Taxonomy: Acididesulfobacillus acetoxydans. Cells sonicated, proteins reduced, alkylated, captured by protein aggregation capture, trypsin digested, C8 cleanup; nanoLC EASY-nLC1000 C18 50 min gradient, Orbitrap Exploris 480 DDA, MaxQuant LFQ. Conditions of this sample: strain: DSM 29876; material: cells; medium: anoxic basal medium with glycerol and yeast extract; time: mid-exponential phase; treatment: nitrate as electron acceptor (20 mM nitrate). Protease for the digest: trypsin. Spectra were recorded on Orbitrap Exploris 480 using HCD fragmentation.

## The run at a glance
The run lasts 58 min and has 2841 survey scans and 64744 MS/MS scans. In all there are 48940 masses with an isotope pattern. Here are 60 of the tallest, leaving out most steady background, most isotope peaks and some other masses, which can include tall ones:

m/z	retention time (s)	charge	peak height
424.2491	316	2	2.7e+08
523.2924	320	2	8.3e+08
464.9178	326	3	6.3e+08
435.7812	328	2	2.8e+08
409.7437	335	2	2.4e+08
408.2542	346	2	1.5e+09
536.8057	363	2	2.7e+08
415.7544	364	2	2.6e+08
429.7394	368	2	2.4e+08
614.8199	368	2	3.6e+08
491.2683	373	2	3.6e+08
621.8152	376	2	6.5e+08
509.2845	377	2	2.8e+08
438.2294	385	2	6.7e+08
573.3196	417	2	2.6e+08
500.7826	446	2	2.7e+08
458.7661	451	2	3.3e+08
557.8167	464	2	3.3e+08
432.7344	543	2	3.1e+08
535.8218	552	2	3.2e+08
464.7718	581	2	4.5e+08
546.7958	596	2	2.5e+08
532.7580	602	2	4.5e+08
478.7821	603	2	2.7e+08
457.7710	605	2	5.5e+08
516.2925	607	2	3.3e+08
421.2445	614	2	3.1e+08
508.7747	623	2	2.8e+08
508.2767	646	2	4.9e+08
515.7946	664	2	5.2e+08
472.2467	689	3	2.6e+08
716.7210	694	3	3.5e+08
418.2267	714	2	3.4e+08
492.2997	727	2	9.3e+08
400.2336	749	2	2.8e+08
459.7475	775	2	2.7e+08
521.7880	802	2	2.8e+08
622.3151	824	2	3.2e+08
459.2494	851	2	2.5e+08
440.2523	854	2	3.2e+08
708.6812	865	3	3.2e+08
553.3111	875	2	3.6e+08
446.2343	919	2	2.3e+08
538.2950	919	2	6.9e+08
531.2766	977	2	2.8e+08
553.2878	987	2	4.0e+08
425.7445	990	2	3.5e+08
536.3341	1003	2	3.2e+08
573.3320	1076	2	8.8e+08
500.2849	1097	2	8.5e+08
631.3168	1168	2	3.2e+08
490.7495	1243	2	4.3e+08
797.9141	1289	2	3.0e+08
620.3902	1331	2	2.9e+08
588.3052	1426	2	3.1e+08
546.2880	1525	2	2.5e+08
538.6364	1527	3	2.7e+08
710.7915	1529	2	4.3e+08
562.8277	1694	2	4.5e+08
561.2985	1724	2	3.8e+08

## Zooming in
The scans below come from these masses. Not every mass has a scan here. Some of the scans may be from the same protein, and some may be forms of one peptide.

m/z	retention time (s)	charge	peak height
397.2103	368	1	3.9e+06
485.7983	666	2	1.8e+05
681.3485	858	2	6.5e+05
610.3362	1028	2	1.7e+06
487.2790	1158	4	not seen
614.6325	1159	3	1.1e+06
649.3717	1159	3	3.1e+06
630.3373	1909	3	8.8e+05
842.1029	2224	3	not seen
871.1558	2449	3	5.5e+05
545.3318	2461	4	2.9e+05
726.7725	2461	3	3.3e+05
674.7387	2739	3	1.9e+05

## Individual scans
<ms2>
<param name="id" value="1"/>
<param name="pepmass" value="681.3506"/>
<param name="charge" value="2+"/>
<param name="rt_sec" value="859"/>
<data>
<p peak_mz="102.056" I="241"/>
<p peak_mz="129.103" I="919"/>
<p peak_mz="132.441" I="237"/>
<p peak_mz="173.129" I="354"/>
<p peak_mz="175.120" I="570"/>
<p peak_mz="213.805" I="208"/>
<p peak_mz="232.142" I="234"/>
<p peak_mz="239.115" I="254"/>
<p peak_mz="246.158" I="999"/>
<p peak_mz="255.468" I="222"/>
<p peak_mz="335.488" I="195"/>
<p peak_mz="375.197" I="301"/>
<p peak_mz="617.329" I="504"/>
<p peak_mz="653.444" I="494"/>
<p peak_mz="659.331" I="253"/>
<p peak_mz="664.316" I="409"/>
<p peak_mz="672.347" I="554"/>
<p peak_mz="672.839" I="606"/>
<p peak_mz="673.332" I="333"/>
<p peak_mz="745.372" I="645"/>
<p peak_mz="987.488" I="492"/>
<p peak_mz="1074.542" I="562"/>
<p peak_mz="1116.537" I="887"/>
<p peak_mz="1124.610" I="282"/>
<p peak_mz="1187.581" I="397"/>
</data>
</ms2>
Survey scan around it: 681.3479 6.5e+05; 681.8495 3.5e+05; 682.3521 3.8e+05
Leading candidate: MRTNLELEEAR - 0.99
Annotated peaks: 102.06 imm. E; 175.12 y1; 246.16 y2; 375.20 y3; 617.33 y5; 672.35 prec-H2O²⁺; 672.84 prec-NH3²⁺; 745.37 b6; 987.49 b8; 1074.54 y9; 1116.54 b9; 1187.58 b10

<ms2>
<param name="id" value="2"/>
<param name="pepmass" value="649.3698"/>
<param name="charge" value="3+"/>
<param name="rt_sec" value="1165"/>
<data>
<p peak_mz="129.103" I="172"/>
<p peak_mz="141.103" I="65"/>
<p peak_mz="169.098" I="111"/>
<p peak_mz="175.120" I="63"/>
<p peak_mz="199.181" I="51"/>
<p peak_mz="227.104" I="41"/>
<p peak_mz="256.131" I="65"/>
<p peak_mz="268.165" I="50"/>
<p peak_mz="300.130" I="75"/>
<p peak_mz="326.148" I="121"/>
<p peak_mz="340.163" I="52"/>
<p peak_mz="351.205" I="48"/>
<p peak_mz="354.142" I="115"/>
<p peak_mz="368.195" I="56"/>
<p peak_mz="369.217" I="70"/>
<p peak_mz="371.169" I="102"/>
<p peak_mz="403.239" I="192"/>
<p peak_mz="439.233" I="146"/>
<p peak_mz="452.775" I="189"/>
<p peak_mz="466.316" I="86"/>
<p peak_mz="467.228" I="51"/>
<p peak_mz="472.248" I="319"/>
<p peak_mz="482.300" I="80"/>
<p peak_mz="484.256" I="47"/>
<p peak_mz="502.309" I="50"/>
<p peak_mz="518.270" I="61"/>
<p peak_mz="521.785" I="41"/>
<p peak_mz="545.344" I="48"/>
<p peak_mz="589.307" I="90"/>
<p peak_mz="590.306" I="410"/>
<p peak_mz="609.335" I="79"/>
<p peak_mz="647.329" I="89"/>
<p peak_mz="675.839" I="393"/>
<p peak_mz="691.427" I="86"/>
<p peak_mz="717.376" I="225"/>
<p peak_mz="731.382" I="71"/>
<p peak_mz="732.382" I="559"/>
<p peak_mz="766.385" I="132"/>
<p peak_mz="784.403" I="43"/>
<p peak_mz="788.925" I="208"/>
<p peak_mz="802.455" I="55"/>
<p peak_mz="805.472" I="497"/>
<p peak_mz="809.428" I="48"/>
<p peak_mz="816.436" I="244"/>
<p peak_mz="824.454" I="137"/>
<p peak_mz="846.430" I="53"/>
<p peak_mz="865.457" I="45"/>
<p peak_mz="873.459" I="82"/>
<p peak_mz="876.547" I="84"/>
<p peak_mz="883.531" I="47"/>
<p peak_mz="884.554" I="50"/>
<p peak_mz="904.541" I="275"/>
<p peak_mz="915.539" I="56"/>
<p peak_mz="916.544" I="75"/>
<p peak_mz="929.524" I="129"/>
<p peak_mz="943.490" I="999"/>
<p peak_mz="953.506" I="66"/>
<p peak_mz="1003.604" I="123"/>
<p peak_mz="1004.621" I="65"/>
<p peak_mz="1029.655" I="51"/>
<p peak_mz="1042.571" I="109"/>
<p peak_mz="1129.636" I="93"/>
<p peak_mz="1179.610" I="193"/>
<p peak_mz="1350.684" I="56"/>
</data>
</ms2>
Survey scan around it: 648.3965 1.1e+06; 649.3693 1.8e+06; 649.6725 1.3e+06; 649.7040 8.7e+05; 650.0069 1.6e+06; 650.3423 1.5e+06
Leading candidate: RPVLPGANVVPEGDELKR - 0.99
Annotated peaks: 175.12 y1; 227.10 internal-PE; 268.17 internal-LPG; 340.16 internal-PGAN; 403.24 b8²⁺; 439.23 internal-PGANV; 452.78 b9²⁺; 466.32 b4; 472.25 y8²⁺; 502.31 b10²⁺; 521.79 y9²⁺; 545.34 y4; 691.43 b7; 732.38 y14-NH3²⁺; 788.93 y15-NH3²⁺; 805.47 b8; 846.43 y7; 876.55 a9; 904.54 b9; 943.49 y8; 1003.60 b10
Apparently also in the isolation window: AGGNAIIGNPEESKYGLTR (3+), giving 300.13 b4; 371.17 b5; 484.26 b6; 609.34 y5; 865.46 b10; 953.51 y8; 1179.61 y10

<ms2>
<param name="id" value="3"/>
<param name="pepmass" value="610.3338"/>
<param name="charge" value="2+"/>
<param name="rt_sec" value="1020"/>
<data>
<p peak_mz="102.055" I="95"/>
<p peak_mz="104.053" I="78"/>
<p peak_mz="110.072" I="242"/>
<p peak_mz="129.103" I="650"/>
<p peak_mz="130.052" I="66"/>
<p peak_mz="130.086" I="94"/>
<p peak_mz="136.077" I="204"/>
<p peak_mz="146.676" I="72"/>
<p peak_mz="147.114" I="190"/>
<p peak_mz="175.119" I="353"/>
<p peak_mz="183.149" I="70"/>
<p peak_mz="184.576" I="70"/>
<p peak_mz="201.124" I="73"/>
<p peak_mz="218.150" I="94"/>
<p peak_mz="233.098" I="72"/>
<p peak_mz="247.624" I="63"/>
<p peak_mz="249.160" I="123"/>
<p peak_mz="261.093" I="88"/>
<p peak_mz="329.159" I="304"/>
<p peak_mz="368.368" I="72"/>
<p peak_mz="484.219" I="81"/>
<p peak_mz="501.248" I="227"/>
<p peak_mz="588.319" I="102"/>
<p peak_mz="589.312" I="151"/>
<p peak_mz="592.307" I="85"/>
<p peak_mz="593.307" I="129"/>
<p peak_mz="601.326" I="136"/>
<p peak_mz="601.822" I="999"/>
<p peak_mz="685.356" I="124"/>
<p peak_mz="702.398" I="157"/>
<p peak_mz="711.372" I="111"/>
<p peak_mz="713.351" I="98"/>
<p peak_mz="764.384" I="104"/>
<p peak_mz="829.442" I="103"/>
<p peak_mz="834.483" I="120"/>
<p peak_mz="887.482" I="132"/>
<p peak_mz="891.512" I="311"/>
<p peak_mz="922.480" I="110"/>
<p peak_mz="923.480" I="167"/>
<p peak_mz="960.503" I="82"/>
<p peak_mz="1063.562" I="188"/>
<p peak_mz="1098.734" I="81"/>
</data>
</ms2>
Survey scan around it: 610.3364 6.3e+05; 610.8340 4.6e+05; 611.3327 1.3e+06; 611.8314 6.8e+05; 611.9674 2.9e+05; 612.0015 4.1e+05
Leading candidate: RGDFLLGQGTR - 0.99
Annotated peaks: 175.12 y1; 329.16 b3; 501.25 y5-NH3; 589.31 b5; 601.33 prec-H2O²⁺; 601.82 prec-NH3²⁺; 702.40 b6; 887.48 b8; 891.51 y8; 1063.56 y10

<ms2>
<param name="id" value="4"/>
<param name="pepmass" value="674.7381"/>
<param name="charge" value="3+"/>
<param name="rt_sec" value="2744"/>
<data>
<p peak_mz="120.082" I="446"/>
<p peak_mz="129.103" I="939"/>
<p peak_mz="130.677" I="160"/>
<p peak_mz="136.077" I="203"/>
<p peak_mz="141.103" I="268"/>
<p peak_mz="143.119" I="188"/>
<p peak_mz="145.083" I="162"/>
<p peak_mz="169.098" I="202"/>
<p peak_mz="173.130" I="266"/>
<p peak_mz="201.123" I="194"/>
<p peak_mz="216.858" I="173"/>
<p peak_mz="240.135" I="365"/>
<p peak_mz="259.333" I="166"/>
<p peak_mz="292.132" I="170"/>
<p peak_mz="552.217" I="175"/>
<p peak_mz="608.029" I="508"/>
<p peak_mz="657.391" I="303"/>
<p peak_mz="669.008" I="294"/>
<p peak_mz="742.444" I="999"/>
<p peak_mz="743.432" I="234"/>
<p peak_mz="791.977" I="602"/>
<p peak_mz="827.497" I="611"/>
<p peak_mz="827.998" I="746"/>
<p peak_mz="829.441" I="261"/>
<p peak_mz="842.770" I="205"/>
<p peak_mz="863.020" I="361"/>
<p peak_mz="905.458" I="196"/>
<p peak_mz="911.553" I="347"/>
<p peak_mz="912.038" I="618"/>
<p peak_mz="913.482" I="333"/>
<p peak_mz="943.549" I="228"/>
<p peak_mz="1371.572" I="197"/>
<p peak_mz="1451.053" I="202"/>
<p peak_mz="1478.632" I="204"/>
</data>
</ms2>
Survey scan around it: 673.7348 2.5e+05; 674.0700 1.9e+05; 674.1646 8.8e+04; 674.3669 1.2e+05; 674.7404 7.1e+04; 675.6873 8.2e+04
Leading candidate: LSPAAVGLLAAFGLDRVPVR - 0.90
Annotated peaks: 120.08 imm. F; 173.13 a2; 201.12 b2; 240.14 internal-PAA; 608.03 y18³⁺; 657.39 y12²⁺; 742.44 y14²⁺; 791.98 y15²⁺; 827.50 y16²⁺; 828.00 y16²⁺ isotope; 863.02 y17²⁺; 911.55 y8

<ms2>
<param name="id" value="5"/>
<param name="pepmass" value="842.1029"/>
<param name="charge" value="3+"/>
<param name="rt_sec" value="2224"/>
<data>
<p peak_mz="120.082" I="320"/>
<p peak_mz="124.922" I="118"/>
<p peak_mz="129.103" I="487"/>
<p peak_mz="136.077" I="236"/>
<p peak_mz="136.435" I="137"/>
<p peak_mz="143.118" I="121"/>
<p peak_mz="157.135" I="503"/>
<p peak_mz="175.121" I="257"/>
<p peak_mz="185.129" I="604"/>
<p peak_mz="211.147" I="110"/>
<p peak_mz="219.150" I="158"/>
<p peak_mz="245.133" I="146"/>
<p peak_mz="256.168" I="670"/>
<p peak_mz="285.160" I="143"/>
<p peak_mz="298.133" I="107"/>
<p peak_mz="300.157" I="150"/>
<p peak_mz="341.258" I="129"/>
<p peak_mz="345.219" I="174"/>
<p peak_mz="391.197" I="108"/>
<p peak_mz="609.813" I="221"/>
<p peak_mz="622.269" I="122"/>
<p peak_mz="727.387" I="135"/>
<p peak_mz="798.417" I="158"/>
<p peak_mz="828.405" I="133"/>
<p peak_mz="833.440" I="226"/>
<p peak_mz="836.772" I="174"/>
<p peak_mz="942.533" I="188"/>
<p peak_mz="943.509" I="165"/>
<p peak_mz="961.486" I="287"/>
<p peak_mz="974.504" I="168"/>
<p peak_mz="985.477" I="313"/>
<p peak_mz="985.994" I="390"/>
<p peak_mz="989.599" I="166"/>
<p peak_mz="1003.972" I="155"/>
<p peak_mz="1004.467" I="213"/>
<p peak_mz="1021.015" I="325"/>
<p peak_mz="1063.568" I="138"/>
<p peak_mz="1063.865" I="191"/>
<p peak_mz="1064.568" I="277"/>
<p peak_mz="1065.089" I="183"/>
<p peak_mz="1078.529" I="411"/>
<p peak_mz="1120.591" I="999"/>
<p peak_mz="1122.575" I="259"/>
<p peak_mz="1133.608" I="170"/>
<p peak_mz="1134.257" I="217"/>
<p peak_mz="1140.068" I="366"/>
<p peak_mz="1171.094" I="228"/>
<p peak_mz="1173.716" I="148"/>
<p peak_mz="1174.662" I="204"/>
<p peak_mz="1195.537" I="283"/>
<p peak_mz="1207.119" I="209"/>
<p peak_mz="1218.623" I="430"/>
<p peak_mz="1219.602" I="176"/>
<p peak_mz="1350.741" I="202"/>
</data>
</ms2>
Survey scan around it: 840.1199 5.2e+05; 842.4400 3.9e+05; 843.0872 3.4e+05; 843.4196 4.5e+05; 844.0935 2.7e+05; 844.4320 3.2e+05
Leading candidate: IAALDAGADDYVTKPFSMGELLAR - 0.90
Annotated peaks: 120.08 imm. F; 136.08 imm. Y; 157.14 a2; 175.12 y1; 185.13 b2; 256.17 b3; 300.16 internal-ALD; 1021.02 y19²⁺; 1078.53 y20²⁺; 1120.59 y10; 1140.07 b22²⁺

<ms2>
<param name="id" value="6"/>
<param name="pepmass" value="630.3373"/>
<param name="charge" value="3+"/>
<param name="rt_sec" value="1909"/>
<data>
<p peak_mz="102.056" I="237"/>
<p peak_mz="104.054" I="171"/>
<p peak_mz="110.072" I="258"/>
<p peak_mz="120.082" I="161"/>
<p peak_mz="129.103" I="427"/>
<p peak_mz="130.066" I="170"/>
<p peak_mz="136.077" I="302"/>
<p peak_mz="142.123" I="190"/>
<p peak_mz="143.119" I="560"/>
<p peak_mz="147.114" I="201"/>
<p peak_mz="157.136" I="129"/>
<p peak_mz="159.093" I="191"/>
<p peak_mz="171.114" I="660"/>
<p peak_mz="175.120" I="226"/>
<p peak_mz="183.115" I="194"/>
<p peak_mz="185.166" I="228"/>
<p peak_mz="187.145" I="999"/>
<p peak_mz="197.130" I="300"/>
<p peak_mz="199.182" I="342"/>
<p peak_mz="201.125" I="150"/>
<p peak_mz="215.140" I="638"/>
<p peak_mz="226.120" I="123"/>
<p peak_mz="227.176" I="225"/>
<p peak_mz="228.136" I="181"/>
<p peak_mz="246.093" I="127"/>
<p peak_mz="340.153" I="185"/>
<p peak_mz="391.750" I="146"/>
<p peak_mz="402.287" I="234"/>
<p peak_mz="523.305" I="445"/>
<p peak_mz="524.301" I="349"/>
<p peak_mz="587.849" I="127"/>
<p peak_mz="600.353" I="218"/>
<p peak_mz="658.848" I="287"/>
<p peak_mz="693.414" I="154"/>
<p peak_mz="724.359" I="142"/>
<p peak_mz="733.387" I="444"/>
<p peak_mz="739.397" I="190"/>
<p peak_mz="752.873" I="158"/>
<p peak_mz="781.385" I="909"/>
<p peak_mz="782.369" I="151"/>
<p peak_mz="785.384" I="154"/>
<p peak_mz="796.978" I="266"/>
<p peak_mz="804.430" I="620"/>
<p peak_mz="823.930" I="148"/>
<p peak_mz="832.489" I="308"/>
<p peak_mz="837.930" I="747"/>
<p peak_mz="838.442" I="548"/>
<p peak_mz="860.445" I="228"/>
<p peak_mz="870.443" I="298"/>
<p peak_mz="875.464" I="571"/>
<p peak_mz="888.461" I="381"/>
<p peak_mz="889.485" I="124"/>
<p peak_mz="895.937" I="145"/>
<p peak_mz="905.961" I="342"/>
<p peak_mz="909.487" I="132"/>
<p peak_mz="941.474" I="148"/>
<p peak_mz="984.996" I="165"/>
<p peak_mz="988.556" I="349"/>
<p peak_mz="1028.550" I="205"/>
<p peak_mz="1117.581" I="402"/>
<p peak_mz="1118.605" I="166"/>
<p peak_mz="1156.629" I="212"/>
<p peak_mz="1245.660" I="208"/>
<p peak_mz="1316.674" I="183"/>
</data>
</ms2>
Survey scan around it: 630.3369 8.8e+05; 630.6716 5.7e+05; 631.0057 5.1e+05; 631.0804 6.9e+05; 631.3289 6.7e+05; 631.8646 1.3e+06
Leading candidate: ITLGGMAQELAASEDVRK - 0.99
Annotated peaks: 102.06 imm. E; 104.05 imm. M; 129.10 y1-H2O; 143.12 internal-LG-CO; 147.11 y1; 171.11 internal-LG; 187.15 a2; 197.13 b2-H2O; 215.14 b2; 228.14 internal-LGG; 246.09 internal-GGM; 402.29 y3; 658.85 y12²⁺; 724.36 y13²⁺; 733.39 y6; 752.87 y14²⁺; 781.39 y15²⁺; 804.43 y7; 837.93 y16²⁺; 875.46 y8; 888.46 y17²⁺; 988.56 y9; 1117.58 y10; 1156.63 b12; 1245.66 y11; 1316.67 y12

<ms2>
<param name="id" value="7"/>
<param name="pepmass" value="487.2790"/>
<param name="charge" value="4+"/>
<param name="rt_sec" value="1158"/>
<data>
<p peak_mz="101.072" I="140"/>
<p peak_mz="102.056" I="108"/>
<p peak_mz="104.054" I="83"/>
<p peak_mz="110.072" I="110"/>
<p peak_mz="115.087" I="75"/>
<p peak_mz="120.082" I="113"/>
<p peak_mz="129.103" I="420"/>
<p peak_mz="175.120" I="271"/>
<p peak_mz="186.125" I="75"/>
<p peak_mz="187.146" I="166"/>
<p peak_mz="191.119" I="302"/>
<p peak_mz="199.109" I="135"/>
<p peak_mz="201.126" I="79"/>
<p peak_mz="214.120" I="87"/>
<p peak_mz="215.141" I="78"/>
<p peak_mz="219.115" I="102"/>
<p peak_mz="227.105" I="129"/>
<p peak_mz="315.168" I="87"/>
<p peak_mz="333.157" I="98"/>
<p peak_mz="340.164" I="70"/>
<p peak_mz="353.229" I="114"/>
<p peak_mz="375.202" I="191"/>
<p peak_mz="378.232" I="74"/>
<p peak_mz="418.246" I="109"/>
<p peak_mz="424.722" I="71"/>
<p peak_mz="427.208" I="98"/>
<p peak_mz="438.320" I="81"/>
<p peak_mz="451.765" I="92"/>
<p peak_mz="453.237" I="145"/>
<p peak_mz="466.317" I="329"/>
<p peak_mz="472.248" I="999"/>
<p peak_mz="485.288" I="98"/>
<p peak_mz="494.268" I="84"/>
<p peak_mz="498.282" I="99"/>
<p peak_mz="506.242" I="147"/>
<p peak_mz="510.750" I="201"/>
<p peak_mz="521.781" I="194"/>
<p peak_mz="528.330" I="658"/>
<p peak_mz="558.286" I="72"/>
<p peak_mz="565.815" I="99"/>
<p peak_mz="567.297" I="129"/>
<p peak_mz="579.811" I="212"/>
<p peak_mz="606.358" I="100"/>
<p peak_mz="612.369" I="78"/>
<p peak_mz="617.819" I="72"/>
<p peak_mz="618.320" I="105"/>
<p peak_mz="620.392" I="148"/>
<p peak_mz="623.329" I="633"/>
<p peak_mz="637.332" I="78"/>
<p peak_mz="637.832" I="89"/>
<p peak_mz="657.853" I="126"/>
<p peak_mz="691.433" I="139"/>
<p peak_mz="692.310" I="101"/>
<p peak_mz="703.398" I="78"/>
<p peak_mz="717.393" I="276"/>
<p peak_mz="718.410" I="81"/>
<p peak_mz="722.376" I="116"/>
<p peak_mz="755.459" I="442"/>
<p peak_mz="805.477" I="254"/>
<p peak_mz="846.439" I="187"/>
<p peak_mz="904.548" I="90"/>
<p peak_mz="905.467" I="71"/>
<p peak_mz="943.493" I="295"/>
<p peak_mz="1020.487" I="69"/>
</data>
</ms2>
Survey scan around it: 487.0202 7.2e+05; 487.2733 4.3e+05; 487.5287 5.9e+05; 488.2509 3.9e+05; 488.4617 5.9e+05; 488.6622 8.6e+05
The same neutral mass as scan 2, at another charge and at about the same time. Recurring here: scan 2's b7, b8, b9, y1, y7, y8, y8²⁺ and y9²⁺.
Leading candidate: RPVLPGANVVPEGDELKR - 0.99
Annotated peaks: 102.06 imm. E; 175.12 y1; 315.17 y8³⁺; 340.16 internal-PGAN; 353.23 b3; 438.32 a4; 466.32 b4; 472.25 y8²⁺; 494.27 y14³⁺; 521.78 y9²⁺; 606.36 b12-H2O²⁺; 620.39 b6; 691.43 b7; 717.39 y6; 805.48 b8; 846.44 y7; 904.55 b9; 943.49 y8
Apparently also in the isolation window: IKEIQVTLDGPQPVHDR (4+), giving 427.21 y3; 623.33 y5; 905.47 y8; 1020.49 y9

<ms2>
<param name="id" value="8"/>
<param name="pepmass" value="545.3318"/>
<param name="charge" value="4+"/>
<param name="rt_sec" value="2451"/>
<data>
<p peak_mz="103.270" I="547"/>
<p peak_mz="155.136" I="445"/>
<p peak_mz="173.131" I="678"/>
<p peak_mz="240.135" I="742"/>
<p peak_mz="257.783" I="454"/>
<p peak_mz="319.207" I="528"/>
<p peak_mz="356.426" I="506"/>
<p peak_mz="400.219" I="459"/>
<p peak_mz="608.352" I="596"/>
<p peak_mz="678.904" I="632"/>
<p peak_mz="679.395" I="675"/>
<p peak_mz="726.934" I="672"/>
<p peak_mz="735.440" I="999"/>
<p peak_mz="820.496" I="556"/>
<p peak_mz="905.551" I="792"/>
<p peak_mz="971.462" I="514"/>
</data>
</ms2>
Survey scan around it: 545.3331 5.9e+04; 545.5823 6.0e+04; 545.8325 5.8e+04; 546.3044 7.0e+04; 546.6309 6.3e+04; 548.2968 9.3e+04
Compared with scan 4, the neutral mass is about 156.11 Da heavier. Moved by the same mass, divided by the ion's charge: that scan's y12²⁺ to 735.44 (y13²⁺ here), y14²⁺ to 820.50 (y15²⁺ here), y16²⁺ to 905.55 (y17²⁺ here).
Leading candidate: LSPAAVGLLAAFGLDRVPVRR - 0.60
Annotated peaks: 173.13 a2; 240.14 internal-PAA; 678.90 y12²⁺; 726.93 y13-NH3²⁺; 735.44 y13²⁺; 820.50 y15²⁺; 905.55 y17²⁺

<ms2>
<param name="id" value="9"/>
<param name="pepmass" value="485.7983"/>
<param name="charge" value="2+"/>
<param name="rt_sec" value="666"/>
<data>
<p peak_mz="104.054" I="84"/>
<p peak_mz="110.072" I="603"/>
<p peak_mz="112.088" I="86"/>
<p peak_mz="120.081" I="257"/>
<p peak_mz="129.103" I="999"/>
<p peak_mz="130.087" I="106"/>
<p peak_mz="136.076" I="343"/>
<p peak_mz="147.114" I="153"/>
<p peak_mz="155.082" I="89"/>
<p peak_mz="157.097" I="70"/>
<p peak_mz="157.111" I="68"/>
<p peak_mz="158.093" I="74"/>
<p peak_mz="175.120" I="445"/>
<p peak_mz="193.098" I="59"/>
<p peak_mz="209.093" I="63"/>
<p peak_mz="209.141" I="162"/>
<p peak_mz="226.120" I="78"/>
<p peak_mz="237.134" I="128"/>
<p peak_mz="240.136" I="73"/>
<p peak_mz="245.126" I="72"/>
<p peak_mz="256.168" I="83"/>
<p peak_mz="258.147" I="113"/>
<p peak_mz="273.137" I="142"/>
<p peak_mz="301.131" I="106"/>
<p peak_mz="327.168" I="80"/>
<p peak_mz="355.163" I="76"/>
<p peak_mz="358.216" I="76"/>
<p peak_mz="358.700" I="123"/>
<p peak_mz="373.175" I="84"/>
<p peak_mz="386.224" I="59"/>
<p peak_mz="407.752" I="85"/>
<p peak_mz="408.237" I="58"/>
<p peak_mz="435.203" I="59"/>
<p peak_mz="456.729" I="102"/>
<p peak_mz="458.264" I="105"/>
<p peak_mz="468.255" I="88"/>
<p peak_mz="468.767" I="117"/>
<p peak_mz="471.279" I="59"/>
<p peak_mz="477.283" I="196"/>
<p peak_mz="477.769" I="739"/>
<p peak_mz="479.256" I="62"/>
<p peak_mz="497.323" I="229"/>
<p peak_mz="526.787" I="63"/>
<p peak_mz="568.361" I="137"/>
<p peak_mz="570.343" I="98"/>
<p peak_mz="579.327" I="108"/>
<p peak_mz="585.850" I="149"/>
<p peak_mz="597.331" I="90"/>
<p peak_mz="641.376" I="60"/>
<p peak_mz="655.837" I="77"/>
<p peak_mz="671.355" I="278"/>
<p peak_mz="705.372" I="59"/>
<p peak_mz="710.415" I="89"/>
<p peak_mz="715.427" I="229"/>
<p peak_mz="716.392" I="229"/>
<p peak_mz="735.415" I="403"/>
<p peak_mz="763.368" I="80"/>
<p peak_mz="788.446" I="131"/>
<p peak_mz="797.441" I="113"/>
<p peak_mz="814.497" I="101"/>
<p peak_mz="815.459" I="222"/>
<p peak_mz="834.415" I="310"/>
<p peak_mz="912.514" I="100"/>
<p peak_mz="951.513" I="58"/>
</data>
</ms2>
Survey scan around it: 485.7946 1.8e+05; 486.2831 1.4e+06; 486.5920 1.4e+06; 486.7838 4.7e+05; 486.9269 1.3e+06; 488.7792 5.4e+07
Leading candidate: unassigned

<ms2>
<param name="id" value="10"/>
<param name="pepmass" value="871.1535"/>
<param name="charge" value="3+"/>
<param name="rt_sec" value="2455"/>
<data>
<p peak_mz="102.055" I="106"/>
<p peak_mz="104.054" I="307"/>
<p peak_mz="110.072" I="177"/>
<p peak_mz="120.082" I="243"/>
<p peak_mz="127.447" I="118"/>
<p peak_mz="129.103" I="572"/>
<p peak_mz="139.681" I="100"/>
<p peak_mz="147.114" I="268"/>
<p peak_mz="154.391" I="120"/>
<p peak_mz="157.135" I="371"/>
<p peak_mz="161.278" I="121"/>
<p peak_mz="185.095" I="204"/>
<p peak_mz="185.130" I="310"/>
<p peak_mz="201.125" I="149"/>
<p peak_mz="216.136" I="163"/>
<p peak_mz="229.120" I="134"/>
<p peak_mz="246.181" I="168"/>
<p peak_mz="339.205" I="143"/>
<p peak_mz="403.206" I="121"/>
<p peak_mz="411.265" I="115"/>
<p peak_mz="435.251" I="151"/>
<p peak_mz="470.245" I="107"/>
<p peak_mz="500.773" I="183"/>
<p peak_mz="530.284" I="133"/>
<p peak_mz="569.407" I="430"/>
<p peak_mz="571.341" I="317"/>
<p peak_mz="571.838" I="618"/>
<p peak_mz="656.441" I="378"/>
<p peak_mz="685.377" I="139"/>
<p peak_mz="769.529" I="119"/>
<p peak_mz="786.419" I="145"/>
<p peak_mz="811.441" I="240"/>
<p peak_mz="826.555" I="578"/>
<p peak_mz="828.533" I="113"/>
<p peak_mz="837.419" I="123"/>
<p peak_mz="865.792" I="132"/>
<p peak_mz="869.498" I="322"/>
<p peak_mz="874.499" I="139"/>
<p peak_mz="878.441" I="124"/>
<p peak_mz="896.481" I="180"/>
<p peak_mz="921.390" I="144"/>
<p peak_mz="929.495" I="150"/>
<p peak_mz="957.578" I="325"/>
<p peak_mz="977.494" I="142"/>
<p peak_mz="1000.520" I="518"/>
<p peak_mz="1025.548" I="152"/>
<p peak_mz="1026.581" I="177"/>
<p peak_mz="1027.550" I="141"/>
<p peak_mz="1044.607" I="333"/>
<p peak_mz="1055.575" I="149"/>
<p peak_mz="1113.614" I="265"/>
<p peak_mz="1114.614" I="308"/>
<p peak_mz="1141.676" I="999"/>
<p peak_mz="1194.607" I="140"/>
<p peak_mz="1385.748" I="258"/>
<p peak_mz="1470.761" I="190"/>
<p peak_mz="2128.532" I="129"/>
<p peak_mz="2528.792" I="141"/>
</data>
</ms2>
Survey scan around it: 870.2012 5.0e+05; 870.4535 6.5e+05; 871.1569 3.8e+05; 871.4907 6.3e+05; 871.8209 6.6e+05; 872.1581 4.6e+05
Leading candidate: ALMSKPQLMLLDEPSMGLSPLLVK - 0.99
Annotated peaks: 102.06 imm. E; 104.05 imm. M; 129.10 y1-H2O; 147.11 y1; 157.14 a2; 185.10 internal-PS; 185.13 b2; 201.13 internal-LS; 216.14 internal-SK; 229.12 internal-LD; 246.18 y2; 339.21 internal-PQL; 403.21 b4; 411.27 internal-LSPL; 435.25 b8²⁺; 470.25 internal-PQLM; 500.77 b9²⁺; 569.41 y5; 571.34 y11²⁺; 656.44 y6; 769.53 y7; 826.56 y8; 869.50 b8; 957.58 y9; 1000.52 b9; 1044.61 y10; 1113.61 b10; 1114.61 b10 isotope; 1141.68 y11; 1385.75 y13; 1470.76 b13

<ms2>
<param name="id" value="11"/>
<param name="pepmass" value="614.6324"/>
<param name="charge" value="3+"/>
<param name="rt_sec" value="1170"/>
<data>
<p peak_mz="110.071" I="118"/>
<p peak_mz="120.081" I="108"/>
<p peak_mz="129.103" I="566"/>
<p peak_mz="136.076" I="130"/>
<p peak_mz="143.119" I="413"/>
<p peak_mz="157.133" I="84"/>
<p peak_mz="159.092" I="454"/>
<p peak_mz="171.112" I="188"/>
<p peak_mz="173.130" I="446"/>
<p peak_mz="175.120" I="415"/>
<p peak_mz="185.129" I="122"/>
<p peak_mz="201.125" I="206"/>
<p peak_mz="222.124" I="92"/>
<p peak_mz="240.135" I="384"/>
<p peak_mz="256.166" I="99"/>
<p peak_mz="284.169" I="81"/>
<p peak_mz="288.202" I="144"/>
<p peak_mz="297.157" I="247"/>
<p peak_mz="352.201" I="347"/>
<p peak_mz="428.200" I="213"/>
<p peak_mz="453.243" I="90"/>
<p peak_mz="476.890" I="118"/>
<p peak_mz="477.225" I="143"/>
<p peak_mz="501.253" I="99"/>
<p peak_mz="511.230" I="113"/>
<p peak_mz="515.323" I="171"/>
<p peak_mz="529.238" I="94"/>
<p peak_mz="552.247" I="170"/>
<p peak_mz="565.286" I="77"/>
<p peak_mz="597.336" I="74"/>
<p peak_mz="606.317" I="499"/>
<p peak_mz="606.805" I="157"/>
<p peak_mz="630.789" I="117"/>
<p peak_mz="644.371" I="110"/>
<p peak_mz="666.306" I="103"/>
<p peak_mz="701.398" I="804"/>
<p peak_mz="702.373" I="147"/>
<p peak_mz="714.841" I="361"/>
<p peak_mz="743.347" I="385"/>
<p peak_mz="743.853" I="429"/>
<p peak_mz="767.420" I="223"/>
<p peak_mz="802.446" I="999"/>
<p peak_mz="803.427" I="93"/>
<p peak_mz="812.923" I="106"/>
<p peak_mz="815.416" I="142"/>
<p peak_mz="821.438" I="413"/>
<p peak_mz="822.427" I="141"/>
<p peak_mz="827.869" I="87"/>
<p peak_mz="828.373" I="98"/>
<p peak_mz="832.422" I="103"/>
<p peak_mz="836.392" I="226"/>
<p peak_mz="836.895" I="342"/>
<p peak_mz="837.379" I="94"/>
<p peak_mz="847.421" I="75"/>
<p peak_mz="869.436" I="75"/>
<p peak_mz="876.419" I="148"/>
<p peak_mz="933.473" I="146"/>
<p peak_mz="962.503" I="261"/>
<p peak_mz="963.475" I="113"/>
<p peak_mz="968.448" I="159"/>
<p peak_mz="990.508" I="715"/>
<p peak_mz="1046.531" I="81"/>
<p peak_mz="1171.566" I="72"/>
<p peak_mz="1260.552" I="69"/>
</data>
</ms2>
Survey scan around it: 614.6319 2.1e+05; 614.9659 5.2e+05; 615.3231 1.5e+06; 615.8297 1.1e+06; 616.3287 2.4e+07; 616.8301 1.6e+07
Leading candidate: AVWGPAYEHENHYLR - 0.99
Annotated peaks: 110.07 imm. H; 136.08 imm. Y; 143.12 a2; 159.09 imm. W; 171.11 b2; 175.12 y1; 288.20 y2; 630.79 y9²⁺; 666.31 y10²⁺; 702.37 y5; 714.84 y11²⁺; 743.35 y12²⁺; 743.85 y12²⁺ isotope; 827.87 y13-NH3²⁺; 828.37 y13-NH3²⁺ isotope; 836.39 y13²⁺; 836.90 y13²⁺ isotope; 1260.55 y9

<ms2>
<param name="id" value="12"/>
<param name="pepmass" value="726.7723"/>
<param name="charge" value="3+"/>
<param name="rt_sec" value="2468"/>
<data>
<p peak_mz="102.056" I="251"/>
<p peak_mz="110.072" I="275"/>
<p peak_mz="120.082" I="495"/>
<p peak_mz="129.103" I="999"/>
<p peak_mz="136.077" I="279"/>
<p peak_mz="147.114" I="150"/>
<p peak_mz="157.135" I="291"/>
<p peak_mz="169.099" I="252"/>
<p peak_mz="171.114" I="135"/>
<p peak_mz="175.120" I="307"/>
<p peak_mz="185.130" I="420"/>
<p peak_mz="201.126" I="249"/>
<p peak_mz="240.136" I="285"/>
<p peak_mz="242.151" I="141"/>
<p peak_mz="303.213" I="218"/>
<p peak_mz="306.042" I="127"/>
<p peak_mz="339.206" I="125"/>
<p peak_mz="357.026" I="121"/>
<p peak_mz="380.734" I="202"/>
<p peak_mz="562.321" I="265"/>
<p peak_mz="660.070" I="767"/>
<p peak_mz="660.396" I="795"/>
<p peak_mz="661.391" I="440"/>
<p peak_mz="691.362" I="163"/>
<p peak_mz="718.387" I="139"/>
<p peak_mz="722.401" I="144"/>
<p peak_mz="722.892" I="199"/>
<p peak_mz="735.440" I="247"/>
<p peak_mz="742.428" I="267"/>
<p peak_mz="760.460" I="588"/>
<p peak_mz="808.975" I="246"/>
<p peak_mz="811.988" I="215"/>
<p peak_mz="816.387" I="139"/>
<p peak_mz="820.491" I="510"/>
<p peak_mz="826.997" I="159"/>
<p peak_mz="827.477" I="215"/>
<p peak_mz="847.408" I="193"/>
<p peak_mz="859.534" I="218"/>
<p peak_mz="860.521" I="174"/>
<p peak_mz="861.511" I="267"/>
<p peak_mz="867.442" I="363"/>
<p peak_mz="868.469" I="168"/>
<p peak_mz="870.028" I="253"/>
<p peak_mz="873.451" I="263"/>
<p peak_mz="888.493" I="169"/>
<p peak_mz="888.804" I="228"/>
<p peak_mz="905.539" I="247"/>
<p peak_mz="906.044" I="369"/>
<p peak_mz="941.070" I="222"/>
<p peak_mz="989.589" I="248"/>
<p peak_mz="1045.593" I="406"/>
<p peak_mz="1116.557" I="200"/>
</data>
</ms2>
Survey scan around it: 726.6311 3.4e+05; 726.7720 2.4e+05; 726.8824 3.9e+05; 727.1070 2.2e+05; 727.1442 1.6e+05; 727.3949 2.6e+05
Relative to scan 4, the neutral mass is about 156.10 Da heavier. Shared peaks include that scan's b2. Shifted by that mass, divided by the ion's charge: that scan's y12²⁺ to 735.44 (y13²⁺ here), y14²⁺ to 820.49 (y15²⁺ here), y15²⁺ to 870.03 (y16²⁺ here), y16²⁺ to 905.54 (y17²⁺ here), y17²⁺ to 941.07 (y18²⁺ here).
Leading candidate: LSPAAVGLLAAFGLDRVPVRR - 0.90
Annotated peaks: 120.08 imm. F; 175.12 y1; 201.13 b2; 240.14 internal-PAA; 242.15 internal-AAV; 339.21 internal-PAAV; 735.44 y13²⁺; 811.99 y15-NH3²⁺; 820.49 y15²⁺; 861.51 y16-NH3²⁺; 870.03 y16²⁺; 905.54 y17²⁺; 906.04 y17²⁺ isotope; 941.07 y18²⁺; 989.59 y19²⁺

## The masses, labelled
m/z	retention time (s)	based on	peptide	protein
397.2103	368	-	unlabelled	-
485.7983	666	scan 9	unlabelled	-
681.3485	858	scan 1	MRTNLELEEAR	Molybdopterin molybdenumtransferase (A0A8S0X148)
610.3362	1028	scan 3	RGDFLLGQGTR	Molybdopterin molybdenumtransferase (A0A8S0X148)
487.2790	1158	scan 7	RPVLPGANVVPEGDELKR	Molybdopterin molybdenumtransferase (A0A8S0X148)
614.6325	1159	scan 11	AVWGPAYEHENHYLR	Stage 0 sporulation protein A homolog (A0A8S0XAV0)
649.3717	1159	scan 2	RPVLPGANVVPEGDELKR	Molybdopterin molybdenumtransferase (A0A8S0X148)
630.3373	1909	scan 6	ITLGGMAQELAASEDVRK	ABC transporter (A0A8S0WE29)
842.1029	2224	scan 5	IAALDAGADDYVTKPFSMGELLAR	Stage 0 sporulation protein A homolog (A0A8S0XAV0)
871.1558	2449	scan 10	ALMSKPQLMLLDEPSMGLSPLLVK	ABC transporter (A0A8S0WE29)
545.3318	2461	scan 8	LSPAAVGLLAAFGLDRVPVRR (uncertain)	Molybdopterin molybdenumtransferase (A0A8S0X148), if the peptide is right
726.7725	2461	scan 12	LSPAAVGLLAAFGLDRVPVRR	Molybdopterin molybdenumtransferase (A0A8S0X148)
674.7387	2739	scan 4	LSPAAVGLLAAFGLDRVPVR	Molybdopterin molybdenumtransferase (A0A8S0X148)

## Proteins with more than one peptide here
- Scans 1, 2, 3, 4, 7 and 12: 5 peptides of Molybdopterin molybdenumtransferase (DEACI_0233, A0A8S0X148). These scans cover residues 1-11 and 125-173 of its 404 residues. Scan 8 may belong here too.
- Scans 5 and 11: 2 peptides of Stage 0 sporulation protein A homolog (DEACI_0999, A0A8S0XAV0). These scans cover residues 92-115 and 182-196 of its 227 residues.
- Scans 6 and 10: 2 peptides of ABC transporter (DEACI_0431, A0A8S0WE29). These scans cover residues 148-171 and 212-229 of its 234 residues.